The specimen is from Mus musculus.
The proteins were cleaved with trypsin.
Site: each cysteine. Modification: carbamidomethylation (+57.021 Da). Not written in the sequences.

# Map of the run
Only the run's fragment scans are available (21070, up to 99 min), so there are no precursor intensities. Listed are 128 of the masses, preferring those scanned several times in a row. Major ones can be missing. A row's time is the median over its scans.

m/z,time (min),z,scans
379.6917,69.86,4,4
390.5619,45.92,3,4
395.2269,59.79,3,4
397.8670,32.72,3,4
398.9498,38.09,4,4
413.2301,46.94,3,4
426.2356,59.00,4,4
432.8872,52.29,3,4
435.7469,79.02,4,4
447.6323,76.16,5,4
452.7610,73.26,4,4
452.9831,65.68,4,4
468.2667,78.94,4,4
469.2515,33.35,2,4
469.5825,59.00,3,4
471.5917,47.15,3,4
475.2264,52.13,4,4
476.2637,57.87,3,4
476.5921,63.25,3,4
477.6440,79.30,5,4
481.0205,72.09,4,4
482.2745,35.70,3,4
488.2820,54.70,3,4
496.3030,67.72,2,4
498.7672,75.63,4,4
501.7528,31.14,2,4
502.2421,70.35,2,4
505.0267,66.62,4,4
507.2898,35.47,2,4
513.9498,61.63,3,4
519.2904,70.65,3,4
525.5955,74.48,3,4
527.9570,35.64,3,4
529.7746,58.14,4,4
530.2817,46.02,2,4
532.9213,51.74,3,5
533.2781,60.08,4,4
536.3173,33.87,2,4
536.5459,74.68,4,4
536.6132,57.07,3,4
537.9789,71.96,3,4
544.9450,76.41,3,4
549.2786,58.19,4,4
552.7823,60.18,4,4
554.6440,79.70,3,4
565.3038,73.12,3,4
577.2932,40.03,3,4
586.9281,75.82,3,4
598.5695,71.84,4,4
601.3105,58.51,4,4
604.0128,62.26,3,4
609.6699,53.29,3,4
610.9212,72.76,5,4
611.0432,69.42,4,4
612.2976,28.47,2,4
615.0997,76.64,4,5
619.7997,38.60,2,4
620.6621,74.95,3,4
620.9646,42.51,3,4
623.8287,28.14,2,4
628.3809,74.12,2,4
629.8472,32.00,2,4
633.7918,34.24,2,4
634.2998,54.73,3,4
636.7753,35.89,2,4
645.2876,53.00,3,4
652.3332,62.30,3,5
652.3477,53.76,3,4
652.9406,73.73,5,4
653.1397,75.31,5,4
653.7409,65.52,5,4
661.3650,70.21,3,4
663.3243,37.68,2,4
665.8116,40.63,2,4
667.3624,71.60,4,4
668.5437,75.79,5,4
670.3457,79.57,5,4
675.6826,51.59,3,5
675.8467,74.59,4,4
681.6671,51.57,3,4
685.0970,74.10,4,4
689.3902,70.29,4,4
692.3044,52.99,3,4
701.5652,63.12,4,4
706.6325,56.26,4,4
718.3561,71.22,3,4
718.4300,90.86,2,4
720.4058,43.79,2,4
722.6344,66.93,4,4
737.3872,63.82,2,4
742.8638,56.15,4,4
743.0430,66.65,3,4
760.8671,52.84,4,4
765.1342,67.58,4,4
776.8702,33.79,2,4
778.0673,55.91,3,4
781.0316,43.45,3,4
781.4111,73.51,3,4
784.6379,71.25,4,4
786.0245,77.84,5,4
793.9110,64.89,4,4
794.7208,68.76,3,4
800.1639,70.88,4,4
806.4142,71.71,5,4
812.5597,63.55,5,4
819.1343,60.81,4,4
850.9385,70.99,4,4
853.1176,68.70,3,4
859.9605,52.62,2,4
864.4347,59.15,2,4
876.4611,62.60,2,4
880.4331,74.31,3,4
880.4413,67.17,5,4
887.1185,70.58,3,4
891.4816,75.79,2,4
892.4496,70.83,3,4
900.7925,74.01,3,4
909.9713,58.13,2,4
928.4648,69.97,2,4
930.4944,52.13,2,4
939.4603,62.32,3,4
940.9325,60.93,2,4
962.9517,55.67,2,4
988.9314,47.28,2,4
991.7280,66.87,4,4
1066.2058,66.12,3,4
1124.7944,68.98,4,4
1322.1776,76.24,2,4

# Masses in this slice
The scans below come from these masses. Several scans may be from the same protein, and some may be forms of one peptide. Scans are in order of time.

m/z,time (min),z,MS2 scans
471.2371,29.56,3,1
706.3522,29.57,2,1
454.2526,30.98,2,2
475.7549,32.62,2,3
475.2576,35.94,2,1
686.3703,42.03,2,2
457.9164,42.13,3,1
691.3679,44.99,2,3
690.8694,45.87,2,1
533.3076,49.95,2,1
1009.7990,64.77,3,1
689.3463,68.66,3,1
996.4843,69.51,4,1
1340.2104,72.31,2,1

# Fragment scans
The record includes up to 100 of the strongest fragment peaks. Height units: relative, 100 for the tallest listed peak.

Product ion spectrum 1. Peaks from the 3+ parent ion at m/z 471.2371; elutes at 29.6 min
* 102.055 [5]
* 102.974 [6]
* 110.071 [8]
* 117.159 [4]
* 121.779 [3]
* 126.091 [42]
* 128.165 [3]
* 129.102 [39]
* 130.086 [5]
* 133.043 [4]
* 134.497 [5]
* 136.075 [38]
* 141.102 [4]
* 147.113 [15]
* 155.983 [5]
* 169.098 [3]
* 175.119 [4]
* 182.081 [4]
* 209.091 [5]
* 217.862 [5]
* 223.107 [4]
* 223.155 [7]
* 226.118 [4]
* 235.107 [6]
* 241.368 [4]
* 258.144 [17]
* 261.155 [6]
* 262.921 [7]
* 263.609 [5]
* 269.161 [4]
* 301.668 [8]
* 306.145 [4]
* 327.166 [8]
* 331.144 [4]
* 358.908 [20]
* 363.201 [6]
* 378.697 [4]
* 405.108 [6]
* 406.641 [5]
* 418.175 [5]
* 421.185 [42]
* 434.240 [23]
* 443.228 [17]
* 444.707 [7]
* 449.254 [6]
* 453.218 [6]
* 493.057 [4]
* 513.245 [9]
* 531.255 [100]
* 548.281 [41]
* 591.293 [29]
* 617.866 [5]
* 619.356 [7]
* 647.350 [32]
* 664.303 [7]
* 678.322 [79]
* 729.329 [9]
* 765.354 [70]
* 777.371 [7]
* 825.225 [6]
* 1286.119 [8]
First choice: KAYANVSSK(+42.01)CNK
Certainty: 99%
Fragment matches: K(ac)-NH3 immonium at 126.091, y1-H2O at 129.102, y1-NH3 at 130.086, C(cam) immonium at 133.043, Y immonium at 136.075, y1 at 147.113, int(AY) at 235.107, int(SK(+42.01)) at 258.144, y2 at 261.155, int(AYA) at 306.145, int(K(+42.01)C) at 331.144, b3 at 363.201, int(SK(+42.01)C) at 418.175, y3 at 421.185, b4 at 434.240, b5-NH3 at 531.255, b5 at 548.281, y4 at 591.293, a6 at 619.356, b6 at 647.350, y5 at 678.322, y6 at 765.354

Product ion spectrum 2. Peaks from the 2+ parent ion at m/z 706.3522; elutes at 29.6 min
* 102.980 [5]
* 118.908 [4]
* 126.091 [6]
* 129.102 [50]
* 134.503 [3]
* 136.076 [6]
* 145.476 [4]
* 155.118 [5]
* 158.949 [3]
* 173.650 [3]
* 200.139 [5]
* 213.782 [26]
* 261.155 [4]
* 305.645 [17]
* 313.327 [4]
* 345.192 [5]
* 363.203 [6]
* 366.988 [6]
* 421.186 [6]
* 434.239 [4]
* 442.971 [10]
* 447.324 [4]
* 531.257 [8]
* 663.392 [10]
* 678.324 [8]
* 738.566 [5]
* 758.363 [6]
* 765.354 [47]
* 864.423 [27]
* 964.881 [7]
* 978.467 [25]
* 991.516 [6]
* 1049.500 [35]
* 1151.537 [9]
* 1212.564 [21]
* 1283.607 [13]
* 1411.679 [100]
The same neutral mass as scan 1, at another charge and at about the same time. The peaks in common include scan 1's b3, b4, y2, y3, y5 and y6.
First choice: KAYANVSSK(+42.01)CNK
Certainty: 99%
Fragment matches: K(ac)-NH3 immonium at 126.091, y1-H2O at 129.102, Y immonium at 136.076, b2 at 200.139, y2 at 261.155, b3-H2O at 345.192, b3 at 363.203, y3 at 421.186, b4 at 434.239, b5-NH3 at 531.257, y5 at 678.324, y6 at 765.354, y7 at 864.423, y8 at 978.467, b9 at 991.516, y9 at 1049.500, y10 at 1212.564, y11 at 1283.607

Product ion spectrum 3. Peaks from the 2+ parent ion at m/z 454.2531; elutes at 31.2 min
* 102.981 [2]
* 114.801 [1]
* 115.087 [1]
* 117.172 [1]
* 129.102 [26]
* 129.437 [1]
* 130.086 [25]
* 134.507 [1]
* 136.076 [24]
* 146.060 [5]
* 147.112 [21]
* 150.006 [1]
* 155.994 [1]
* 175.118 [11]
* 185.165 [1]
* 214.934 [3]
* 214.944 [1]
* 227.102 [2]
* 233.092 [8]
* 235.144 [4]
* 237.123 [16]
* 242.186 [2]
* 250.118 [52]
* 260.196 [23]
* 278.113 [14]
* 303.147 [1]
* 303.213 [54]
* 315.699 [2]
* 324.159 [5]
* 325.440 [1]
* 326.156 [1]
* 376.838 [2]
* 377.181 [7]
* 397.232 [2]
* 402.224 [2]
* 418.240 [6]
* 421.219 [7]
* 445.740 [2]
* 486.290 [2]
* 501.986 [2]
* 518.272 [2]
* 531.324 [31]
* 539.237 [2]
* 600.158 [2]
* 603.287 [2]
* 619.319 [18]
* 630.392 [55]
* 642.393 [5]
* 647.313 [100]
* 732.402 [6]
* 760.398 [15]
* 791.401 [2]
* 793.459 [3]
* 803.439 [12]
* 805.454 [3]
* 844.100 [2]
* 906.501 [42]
First choice: NYVIDKR
Certainty: 99%
Fragment matches: Y immonium at 136.076, y1 at 175.118, a2 at 250.118, b2 at 278.113, y2 at 303.213, y5++ at 315.699, b3 at 377.181, y6++ at 397.232, y3 at 418.240, parent-NH3++ at 445.740, y4 at 531.324, y5 at 630.392, y6 at 793.459

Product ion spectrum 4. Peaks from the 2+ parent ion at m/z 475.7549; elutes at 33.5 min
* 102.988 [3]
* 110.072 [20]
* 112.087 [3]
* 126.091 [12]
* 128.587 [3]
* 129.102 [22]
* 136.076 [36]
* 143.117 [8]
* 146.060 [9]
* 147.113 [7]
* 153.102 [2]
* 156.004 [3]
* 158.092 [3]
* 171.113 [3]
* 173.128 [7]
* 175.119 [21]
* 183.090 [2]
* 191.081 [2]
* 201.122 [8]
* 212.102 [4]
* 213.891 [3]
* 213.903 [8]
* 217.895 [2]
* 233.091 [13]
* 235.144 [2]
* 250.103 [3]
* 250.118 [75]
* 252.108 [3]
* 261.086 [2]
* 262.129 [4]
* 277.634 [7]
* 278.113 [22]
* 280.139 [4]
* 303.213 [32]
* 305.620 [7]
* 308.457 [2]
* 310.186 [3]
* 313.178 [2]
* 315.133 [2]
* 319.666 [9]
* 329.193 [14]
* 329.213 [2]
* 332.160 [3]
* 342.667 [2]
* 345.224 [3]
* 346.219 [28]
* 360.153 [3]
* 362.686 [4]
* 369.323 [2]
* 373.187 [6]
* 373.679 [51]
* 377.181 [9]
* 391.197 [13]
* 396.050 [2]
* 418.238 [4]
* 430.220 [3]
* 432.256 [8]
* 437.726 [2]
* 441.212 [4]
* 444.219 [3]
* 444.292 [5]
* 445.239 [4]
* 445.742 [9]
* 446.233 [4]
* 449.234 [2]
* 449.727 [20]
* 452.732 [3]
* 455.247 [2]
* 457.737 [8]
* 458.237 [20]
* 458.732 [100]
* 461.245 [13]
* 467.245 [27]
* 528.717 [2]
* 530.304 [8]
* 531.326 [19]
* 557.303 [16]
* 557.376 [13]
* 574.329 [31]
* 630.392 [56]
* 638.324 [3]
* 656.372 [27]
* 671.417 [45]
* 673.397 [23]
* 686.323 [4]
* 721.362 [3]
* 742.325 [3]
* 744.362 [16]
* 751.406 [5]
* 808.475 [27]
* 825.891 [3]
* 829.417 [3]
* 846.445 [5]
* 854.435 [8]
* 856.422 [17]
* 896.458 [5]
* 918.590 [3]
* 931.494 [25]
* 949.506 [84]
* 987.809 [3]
Compared with scan 3, the neutral mass is about 43.00 Da heavier. The peaks in common include that scan's b2, b3 and y1. Moved by the same mass: scan 3's y2 to 346.219, y3 to 461.245, y4 to 574.329, y5 to 673.397.
First choice: NYVIDK(+43.01)R
Certainty: 90%
Fragment matches: R-NH3 immonium at 112.087, Y immonium at 136.076, y1-NH3 at 158.092, y1 at 175.119, a2 at 250.118, b2-NH3 at 261.086, b2 at 278.113, y2-NH3 at 329.193, y2 at 346.219, b3-NH3 at 360.153, b3 at 377.181, y3-NH3 at 444.219, y3 at 461.245, parent-NH3++ at 467.245, y4-NH3 at 557.303, y4 at 574.329, y5-NH3 at 656.372, y5 at 673.397

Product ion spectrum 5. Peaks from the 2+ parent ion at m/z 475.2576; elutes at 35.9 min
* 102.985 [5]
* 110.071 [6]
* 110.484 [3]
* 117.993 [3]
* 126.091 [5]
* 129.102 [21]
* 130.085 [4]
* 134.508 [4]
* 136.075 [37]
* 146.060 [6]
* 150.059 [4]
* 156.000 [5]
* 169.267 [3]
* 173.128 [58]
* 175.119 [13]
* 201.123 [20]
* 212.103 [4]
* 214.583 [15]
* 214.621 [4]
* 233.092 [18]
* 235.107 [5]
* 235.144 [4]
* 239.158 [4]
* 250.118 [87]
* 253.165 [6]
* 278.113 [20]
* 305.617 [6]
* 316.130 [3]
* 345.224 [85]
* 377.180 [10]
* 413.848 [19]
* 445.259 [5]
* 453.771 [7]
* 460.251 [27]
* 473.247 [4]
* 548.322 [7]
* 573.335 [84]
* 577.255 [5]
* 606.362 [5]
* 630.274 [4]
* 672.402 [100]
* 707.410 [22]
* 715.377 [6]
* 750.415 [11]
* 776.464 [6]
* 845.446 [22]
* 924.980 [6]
Relative to scan 3, this peptide measures about 42.01 Da heavier. Shared peaks include that scan's b2, b3 and y1. Moved by the same mass: that scan's y2 to 345.224, y3 to 460.251, y4 to 573.335, y5 to 672.402.
First choice: NYVIDK(+42.01)R
Certainty: 98%
Fragment matches: K(ac)-NH3 immonium at 126.091, Y immonium at 136.075, y1 at 175.119, a2 at 250.118, b2 at 278.113, y2 at 345.224, b3 at 377.180, y3 at 460.251, y4 at 573.335, y5 at 672.402

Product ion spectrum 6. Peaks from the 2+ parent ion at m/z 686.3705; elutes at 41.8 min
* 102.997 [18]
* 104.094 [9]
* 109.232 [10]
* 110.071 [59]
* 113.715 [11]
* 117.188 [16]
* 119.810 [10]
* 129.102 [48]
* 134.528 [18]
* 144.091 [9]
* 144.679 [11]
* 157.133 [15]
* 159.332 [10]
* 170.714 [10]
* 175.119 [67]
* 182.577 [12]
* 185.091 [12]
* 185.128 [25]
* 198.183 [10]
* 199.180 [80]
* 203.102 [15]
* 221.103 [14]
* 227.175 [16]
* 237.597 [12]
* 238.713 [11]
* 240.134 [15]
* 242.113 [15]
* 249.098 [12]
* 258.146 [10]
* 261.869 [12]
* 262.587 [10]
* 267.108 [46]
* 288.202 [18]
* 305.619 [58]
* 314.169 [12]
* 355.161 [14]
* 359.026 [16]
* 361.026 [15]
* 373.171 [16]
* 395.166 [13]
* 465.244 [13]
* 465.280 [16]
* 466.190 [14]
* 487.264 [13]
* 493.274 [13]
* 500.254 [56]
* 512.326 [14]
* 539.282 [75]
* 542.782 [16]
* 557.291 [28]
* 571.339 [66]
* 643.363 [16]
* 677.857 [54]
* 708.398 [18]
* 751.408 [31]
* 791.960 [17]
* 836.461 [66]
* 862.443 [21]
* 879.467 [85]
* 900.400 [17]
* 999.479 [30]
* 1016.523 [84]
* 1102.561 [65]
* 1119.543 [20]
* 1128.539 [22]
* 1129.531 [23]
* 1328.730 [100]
First choice: LIEHQEYK(+43.01)IR
Certainty: 85%
Other possibilities: other (prob. 15%)
Fragment matches: H immonium at 110.071, y1 at 175.119, a2 at 199.180, b2 at 227.175, y2 at 288.202, int(EHQ) at 395.166, a4 at 465.280, b4 at 493.274, y7-NH3++ at 500.254, parent-NH3++ at 677.857, y5 at 751.408, y6-NH3 at 862.443, y6 at 879.467, y7 at 1016.523, y8-NH3 at 1128.539

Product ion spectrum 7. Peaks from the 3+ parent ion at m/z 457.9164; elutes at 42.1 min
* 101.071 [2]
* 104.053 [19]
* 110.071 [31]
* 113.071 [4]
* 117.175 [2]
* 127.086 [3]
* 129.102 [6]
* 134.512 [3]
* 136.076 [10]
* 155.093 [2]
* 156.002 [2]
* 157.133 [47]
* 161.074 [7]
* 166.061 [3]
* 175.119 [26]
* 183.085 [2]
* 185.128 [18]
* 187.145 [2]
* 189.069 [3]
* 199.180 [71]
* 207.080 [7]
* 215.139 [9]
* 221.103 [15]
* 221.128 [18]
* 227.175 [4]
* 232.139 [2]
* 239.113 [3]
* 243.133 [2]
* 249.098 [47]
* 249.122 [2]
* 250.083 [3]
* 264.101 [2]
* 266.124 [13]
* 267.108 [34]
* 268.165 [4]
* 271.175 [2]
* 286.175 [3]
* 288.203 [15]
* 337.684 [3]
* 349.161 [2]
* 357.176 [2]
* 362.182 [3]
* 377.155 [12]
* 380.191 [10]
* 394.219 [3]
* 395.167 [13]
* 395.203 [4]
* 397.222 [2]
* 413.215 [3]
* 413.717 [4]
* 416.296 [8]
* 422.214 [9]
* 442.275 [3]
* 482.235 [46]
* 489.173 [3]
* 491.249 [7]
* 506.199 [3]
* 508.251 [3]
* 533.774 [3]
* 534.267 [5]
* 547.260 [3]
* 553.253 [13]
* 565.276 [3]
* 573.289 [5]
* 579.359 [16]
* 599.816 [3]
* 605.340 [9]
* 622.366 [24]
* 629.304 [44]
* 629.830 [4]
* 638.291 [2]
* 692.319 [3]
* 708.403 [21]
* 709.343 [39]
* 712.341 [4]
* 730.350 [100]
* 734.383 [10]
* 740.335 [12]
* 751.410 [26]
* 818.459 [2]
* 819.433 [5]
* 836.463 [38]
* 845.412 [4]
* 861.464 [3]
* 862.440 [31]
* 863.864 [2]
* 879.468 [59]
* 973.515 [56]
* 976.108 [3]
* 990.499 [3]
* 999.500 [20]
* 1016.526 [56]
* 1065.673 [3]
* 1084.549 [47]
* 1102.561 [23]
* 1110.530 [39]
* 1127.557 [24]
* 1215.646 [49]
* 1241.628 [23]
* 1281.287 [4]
Same neutral mass as scan 6, at another charge and at about the same time. Recurring here: that scan's b2, y1, y2, y5, y6 and y7.
First choice: LIEHQEYK(+43.01)IR
Certainty: 70%
Other possibilities: other (prob. 30%)
Fragment matches: Q immonium at 101.071, H immonium at 110.071, Y immonium at 136.076, y1 at 175.119, a2 at 199.180, b2 at 227.175, y2-NH3 at 271.175, y2 at 288.203, int(IEH-H2O) at 362.182, int(EHQ-H2O) at 377.155, int(IEH) at 380.191, int(EHQ) at 395.167, y3-NH3 at 442.275, int(IEHQ) at 508.251, b8-H2O++ at 533.774, y8++ at 573.289, y4-NH3 at 605.340, y4 at 622.366, y9++ at 629.830, y5-NH3 at 734.383, y5 at 751.410, y6-H2O at 861.464, y6-NH3 at 862.440, y6 at 879.468, y7-NH3 at 999.500, y7 at 1016.526, b8 at 1084.549, y8-H2O at 1127.557, y9-NH3 at 1241.628

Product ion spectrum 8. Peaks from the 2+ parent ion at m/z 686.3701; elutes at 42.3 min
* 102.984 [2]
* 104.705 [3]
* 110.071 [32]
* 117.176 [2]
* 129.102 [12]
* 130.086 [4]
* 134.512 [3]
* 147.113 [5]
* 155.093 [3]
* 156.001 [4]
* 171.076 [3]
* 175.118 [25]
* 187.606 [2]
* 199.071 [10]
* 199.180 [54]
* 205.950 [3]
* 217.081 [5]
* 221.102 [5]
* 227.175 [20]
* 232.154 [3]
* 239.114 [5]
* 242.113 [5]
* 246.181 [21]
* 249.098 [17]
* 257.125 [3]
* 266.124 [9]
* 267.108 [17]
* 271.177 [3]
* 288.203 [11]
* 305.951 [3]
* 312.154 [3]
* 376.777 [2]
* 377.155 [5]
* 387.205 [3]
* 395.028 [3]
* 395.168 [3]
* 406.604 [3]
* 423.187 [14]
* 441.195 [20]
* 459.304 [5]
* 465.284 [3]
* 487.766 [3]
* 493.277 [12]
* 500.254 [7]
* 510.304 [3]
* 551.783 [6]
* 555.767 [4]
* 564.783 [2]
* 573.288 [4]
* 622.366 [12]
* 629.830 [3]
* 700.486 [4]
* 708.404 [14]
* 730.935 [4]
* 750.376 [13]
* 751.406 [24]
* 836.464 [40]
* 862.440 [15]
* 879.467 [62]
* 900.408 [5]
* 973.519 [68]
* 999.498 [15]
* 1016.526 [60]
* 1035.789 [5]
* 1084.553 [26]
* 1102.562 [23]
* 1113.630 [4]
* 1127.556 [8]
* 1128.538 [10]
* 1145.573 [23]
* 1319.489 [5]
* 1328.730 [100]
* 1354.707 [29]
Same precursor as scan 6 and at about the same time. Shared peaks include scan 6's b2, b4, y1, y2, y5, y6 and y7.
First choice: LIEHQEYK(+43.01)IR
Certainty: 90%
Fragment matches: H immonium at 110.071, y1 at 175.118, a2 at 199.180, b2 at 227.175, int(EH-CO) at 239.114, int(EH-H2O) at 249.098, int(HQ) at 266.124, int(EH) at 267.108, y2-NH3 at 271.177, y2 at 288.203, int(EHQ-H2O) at 377.155, int(EHQ) at 395.168, y3 at 459.304, a4 at 465.284, b4 at 493.277, y7-NH3++ at 500.254, y8++ at 573.288, y4 at 622.366, y9++ at 629.830, b6 at 750.376, y5 at 751.406, y6-NH3 at 862.440, y6 at 879.467, y7-NH3 at 999.498, y7 at 1016.526, y8-H2O at 1127.556, y8-NH3 at 1128.538, y8 at 1145.573

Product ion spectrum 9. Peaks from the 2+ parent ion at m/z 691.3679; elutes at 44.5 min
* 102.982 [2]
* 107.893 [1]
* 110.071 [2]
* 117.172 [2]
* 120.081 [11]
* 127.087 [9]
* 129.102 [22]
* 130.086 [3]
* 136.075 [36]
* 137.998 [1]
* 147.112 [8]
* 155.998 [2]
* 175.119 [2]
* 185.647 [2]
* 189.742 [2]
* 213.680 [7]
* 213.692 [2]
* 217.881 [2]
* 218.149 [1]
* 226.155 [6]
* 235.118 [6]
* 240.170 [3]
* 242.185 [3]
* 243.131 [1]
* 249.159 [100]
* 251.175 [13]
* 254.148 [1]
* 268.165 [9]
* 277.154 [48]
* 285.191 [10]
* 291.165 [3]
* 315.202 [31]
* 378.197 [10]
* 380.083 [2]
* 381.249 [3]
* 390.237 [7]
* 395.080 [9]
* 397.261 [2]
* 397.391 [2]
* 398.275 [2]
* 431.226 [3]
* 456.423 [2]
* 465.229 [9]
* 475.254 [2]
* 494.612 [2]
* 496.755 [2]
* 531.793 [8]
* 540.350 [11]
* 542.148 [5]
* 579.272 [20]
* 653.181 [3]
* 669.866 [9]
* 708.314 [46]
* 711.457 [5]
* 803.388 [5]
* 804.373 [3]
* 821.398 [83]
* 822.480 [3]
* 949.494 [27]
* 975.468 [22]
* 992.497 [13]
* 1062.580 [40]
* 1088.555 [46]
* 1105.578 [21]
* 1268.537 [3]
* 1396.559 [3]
First choice: YILK(+42.01)LENSSGSK at M+1
Certainty: 99%
Fragment matches: y1-H2O at 129.102, y1-NH3 at 130.086, Y immonium at 136.075, y1 at 147.112, int(LE) at 243.131, a2 at 249.159, b2 at 277.154, y3 at 291.165, y4 at 378.197, b3 at 390.237, y5 at 465.229, y6 at 579.272, y7 at 708.314, y8-H2O at 803.388, y8-NH3 at 804.373, y8 at 821.398

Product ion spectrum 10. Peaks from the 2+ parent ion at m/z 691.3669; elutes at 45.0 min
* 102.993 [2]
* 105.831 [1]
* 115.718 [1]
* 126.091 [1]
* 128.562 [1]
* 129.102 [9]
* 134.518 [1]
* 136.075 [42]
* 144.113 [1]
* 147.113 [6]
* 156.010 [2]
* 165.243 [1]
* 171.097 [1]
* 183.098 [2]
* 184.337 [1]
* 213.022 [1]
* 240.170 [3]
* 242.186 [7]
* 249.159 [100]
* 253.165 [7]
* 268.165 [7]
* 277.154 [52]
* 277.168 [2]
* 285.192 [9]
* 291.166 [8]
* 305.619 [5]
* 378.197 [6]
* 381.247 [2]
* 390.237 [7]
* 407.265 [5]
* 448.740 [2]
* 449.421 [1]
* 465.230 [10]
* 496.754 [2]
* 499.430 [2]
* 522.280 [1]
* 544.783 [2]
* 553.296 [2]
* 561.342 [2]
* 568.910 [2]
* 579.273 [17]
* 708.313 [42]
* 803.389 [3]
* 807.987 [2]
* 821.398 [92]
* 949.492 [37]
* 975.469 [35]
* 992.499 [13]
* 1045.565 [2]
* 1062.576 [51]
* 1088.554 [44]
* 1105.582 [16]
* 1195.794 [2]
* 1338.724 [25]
First choice: YILK(+43.01)LENSSGSK
Certainty: 90%
Fragment matches: y1-H2O at 129.102, Y immonium at 136.075, y1 at 147.113, a2 at 249.159, b2 at 277.154, int(LK(+43.01)) at 285.192, y3 at 291.166, y4 at 378.197, b3 at 390.237, y5 at 465.230, y9++ at 496.754, y10-NH3++ at 544.783, y10++ at 553.296, b4 at 561.342, y6 at 579.273, y7 at 708.313, y8-H2O at 803.389, y8 at 821.398, y9-NH3 at 975.469, y9 at 992.499, y10-NH3 at 1088.554, y10 at 1105.582

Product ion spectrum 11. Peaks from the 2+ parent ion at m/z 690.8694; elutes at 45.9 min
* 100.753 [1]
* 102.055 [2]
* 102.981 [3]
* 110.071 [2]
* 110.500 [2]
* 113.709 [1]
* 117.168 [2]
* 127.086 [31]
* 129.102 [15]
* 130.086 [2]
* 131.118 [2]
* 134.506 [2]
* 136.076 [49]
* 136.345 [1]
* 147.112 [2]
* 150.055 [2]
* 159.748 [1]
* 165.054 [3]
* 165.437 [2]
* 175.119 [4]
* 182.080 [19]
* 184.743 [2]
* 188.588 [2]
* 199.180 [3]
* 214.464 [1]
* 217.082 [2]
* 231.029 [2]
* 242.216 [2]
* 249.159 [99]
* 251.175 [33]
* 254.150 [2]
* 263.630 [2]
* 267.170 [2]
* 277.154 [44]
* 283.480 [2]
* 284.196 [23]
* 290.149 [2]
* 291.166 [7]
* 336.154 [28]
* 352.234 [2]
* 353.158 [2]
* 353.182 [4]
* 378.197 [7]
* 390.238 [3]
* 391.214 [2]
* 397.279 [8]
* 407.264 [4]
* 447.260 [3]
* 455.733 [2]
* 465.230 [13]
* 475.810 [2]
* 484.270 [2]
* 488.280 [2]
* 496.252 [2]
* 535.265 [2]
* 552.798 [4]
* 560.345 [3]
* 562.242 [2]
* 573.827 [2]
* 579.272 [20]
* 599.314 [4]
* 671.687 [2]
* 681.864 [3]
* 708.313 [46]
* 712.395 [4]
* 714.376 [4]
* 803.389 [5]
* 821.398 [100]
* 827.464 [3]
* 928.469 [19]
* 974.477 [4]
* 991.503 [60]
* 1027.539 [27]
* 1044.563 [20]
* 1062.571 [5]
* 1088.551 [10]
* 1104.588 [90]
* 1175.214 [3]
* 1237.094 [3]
Against scan 10, this peptide measures about 0.99 Da lighter. The peaks in common include scan 10's b3, y1, y3, y4, y5, y6, y7 and y8. Shifted by that mass, divided by the ion's charge: scan 10's b4 to 560.345, y9 to 991.503, y9++ to 496.252, y10 to 1104.588, y10++ to 552.798.
First choice: YILK(+42.01)LENSSGSK
Certainty: 99%
Fragment matches: E immonium at 102.055, y1-H2O at 129.102, y1-NH3 at 130.086, Y immonium at 136.076, y1 at 147.112, a2 at 249.159, b2 at 277.154, int(LK(+42.01)) at 284.196, y3 at 291.166, y4 at 378.197, b3 at 390.238, int(ILK(+42.01)) at 397.279, y5 at 465.230, y9++ at 496.252, y10++ at 552.798, b4 at 560.345, y6-NH3 at 562.242, y6 at 579.272, parent-H2O++ at 681.864, y7 at 708.313, y8-H2O at 803.389, y8 at 821.398, y9-NH3 at 974.477, y9 at 991.503, y10 at 1104.588

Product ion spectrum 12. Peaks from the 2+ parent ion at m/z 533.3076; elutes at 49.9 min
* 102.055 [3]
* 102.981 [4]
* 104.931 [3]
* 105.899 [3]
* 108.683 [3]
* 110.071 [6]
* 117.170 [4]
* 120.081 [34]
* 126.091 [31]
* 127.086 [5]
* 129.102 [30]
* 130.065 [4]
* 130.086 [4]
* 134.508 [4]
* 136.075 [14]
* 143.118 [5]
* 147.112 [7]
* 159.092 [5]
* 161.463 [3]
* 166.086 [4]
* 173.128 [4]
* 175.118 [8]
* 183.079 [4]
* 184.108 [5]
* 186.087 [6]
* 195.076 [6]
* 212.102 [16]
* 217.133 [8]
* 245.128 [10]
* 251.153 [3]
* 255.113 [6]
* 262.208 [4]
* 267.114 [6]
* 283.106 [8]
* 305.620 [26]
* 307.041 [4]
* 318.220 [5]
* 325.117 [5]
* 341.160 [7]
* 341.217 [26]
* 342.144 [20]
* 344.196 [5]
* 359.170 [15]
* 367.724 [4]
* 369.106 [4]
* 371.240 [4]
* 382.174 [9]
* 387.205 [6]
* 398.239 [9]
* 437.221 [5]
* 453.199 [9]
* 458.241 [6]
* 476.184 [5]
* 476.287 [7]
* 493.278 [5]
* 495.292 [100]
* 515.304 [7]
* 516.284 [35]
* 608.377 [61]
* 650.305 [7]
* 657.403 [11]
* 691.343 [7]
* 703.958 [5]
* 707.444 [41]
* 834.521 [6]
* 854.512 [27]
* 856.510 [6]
First choice: NPFVLPGPPK
Certainty: 99%
Fragment matches: F immonium at 120.081, y1-H2O at 129.102, y1-NH3 at 130.086, y1 at 147.112, a2 at 184.108, b2-NH3 at 195.076, b2 at 212.102, int(PF-CO) at 217.133, int(PF) at 245.128, b3-H2O at 341.160, y3 at 341.217, b3-NH3 at 342.144, int(PFV) at 344.196, b3 at 359.170, y4 at 398.239, b4 at 458.241, y9++ at 476.287, y5 at 495.292, y6 at 608.377, y7 at 707.444, y8 at 854.512

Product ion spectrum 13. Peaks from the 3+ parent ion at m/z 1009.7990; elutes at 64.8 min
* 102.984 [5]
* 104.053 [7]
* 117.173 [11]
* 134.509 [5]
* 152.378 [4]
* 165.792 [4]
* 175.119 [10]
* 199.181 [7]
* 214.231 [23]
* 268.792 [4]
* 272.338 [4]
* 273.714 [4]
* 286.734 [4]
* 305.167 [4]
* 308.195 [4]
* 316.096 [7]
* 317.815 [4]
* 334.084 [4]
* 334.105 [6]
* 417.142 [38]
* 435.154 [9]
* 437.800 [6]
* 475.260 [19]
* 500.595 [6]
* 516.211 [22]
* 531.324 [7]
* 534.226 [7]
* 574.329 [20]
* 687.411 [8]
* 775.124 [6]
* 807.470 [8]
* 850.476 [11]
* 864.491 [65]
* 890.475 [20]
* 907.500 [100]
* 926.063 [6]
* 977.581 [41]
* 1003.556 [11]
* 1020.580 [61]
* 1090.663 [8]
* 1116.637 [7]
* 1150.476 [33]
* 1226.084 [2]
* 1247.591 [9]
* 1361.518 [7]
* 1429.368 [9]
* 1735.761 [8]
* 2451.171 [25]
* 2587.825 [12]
First choice: DSMTVCWNRPDSDGGSEIIGYIVEK(+43.01)R
Certainty: 40%
Other possibilities: other (prob. 60%)
Fragment matches: M immonium at 104.053, y1 at 175.119, b3-H2O at 316.096, b3 at 334.105, b4-H2O at 417.142, b4 at 435.154, y3 at 475.260, b5-H2O at 516.211, b5 at 534.226, y4 at 574.329, y5 at 687.411, y6 at 850.476, y7-NH3 at 890.475, y7 at 907.500, y8-NH3 at 1003.556, y8 at 1020.580, y9-NH3 at 1116.637, b9 at 1150.476, y21++ at 1247.591

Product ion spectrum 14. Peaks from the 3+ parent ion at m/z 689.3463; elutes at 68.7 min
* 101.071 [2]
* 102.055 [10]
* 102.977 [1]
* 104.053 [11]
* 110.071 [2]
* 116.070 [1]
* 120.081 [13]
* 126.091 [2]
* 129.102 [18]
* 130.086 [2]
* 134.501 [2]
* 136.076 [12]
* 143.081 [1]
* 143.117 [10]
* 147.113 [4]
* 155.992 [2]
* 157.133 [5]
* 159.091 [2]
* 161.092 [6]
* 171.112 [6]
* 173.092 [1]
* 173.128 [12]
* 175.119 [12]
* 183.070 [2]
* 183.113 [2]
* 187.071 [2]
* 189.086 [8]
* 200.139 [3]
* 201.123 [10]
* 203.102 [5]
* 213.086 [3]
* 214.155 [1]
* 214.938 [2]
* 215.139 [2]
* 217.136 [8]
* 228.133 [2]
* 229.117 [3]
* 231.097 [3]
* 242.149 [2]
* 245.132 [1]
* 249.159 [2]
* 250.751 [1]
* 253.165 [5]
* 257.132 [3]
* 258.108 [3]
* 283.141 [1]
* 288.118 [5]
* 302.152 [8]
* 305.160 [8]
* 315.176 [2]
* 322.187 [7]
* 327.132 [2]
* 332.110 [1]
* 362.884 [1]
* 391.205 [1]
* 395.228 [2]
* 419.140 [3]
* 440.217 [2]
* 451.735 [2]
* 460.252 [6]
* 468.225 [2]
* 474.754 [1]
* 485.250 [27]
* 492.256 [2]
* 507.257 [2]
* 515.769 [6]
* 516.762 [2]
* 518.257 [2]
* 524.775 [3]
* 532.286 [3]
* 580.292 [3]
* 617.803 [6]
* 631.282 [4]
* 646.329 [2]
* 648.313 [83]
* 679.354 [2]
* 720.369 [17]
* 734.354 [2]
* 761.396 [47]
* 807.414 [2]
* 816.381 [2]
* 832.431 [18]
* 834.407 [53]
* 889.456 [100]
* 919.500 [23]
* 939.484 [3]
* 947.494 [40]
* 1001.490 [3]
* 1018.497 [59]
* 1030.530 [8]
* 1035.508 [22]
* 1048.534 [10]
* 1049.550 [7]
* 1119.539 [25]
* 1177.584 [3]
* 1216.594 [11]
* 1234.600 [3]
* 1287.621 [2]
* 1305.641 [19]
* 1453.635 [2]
First choice: TSFRVENLTEGAIYYFR
Certainty: 99%
Fragment matches: E immonium at 102.055, F immonium at 120.081, Y immonium at 136.076, a2 at 161.092, y1 at 175.119, int(EG) at 187.071, b2 at 189.086, int(NL-CO) at 200.139, int(VE-CO) at 201.123, int(TE-CO) at 203.102, int(TE-H2O) at 213.086, int(LT) at 215.139, int(NL) at 228.133, int(VE) at 229.117, int(TE) at 231.097, int(GAI) at 242.149, int(EGA) at 258.108, int(TEG) at 288.118, y2-NH3 at 305.160, y2 at 322.187, int(YY) at 327.132, int(SFR) at 391.205, int(IYY) at 440.217, y3-NH3 at 468.225, y3 at 485.250, b4 at 492.256, b9-H2O++ at 515.769, b9++ at 524.775, int(FRVE) at 532.286, b10-H2O++ at 580.292, b11++ at 617.803, y4-NH3 at 631.282, y4 at 648.313, b6 at 720.369, y5 at 761.396, y6 at 832.431, b7 at 834.407, y7 at 889.456, a8 at 919.500, y15++ at 939.484, b8 at 947.494, y8 at 1018.497, b9-H2O at 1030.530, b9 at 1048.534, y9 at 1119.539, b10 at 1177.584, b11-H2O at 1216.594, b11 at 1234.600, b12-H2O at 1287.621, b12 at 1305.641

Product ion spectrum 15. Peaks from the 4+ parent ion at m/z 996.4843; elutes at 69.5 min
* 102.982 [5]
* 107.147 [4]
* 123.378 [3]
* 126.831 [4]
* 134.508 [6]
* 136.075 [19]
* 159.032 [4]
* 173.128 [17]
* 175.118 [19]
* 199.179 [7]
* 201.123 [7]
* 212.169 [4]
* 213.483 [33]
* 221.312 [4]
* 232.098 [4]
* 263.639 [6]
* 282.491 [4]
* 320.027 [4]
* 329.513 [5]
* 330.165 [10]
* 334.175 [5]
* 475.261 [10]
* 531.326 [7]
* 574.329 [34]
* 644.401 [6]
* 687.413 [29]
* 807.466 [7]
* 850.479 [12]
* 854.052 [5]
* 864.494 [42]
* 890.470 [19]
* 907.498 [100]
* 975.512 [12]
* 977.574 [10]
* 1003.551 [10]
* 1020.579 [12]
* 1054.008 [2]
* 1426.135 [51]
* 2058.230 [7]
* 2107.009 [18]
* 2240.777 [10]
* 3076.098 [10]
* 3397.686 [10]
First choice: SLEVTNIAKDSMTVCWNRPDSDGGSEIIGYIVEK(+43.01)R
Certainty: 40%
Other possibilities: other (prob. 60%)
Fragment matches: Y immonium at 136.075, a2 at 173.128, y1 at 175.118, b2 at 201.123, b3 at 330.165, int(IGY) at 334.175, y3 at 475.261, y4 at 574.329, y5 at 687.413, y6 at 850.479, y7-NH3 at 890.470, y7 at 907.498, y8-NH3 at 1003.551, y8 at 1020.579

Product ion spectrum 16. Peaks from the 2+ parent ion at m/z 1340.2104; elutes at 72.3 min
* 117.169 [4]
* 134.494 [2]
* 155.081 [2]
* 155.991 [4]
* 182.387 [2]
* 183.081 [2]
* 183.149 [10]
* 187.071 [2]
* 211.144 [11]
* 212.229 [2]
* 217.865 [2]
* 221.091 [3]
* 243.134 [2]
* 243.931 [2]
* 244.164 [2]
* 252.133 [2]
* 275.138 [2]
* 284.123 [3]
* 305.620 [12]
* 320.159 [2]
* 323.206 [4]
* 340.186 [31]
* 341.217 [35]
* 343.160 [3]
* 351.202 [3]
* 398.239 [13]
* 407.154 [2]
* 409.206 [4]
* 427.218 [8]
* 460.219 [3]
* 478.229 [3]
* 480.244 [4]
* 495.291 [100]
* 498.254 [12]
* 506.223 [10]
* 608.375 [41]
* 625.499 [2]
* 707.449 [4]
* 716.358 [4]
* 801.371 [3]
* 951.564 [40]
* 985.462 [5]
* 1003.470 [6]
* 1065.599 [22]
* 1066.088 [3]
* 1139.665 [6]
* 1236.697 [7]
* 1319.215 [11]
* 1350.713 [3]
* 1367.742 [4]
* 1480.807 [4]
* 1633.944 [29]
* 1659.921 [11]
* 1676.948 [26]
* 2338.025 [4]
Against scan 12, the neutral mass is about 1613.81 Da heavier. Recurring here: that scan's y3, y4, y5, y6 and y7.
First choice: YGVGEPLESAPVLMK(+43.01)NPFVLPGPPK
Certainty: 90%
Fragment matches: int(PG) at 155.081, int(PL-CO) at 183.149, int(GE) at 187.071, int(PL) at 211.144, b2 at 221.091, int(LE) at 243.134, y2 at 244.164, int(PGP) at 252.133, int(GEP) at 284.123, b3 at 320.159, y3-H2O at 323.206, int(EPL) at 340.186, y3 at 341.217, int(GVGE) at 343.160, y4 at 398.239, int(PLES) at 427.218, a5 at 478.229, y5 at 495.291, int(PLESA) at 498.254, b5 at 506.223, y6 at 608.375, y7 at 707.449, b7 at 716.358, y9 at 951.564, b10-H2O at 985.462, b10 at 1003.470, y10 at 1065.599, y11 at 1236.697, y12-NH3 at 1350.713, y12 at 1367.742, y15-NH3 at 1659.921, y15 at 1676.948

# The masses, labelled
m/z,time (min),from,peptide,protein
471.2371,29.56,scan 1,KAYANVSSK(+42.01)CNK,Ttn
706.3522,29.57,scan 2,KAYANVSSK(+42.01)CNK,Ttn
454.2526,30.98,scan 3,NYVIDKR,Ttn
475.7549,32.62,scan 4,NYVIDK(+43.01)R,Ttn
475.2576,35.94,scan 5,NYVIDK(+42.01)R,Ttn
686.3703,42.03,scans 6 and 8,LIEHQEYK(+43.01)IR,Ttn
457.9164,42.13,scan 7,LIEHQEYK(+43.01)IR (uncertain),"Ttn, if the peptide is right"
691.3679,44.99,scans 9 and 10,YILK(+42.01)LENSSGSK at M+1,Ttn
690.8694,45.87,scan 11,YILK(+42.01)LENSSGSK,Ttn
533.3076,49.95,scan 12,NPFVLPGPPK,Ttn
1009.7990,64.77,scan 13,DSMTVCWNRPDSDGGSEIIGYIVEK(+43.01)R (only a guess),"Ttn, if the peptide is right"
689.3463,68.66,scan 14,TSFRVENLTEGAIYYFR,Ttn
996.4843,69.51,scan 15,SLEVTNIAKDSMTVCWNRPDSDGGSEIIGYIVEK(+43.01)R (only a guess),"Ttn, if the peptide is right"
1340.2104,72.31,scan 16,YGVGEPLESAPVLMK(+43.01)NPFVLPGPPK,Ttn

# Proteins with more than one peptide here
- Scans 1, 2, 3, 4, 5, 6, 8, 9, 10, 11, 12, 14 and 16: 7 peptides of Titin (Ttn, A2ASS6). These scans cover residues 25588-25612, 25774-25783, 25882-25893, 25938-25944 and 25949-25977 of its 35213 residues. Scans 7, 13 and 15 may belong here too.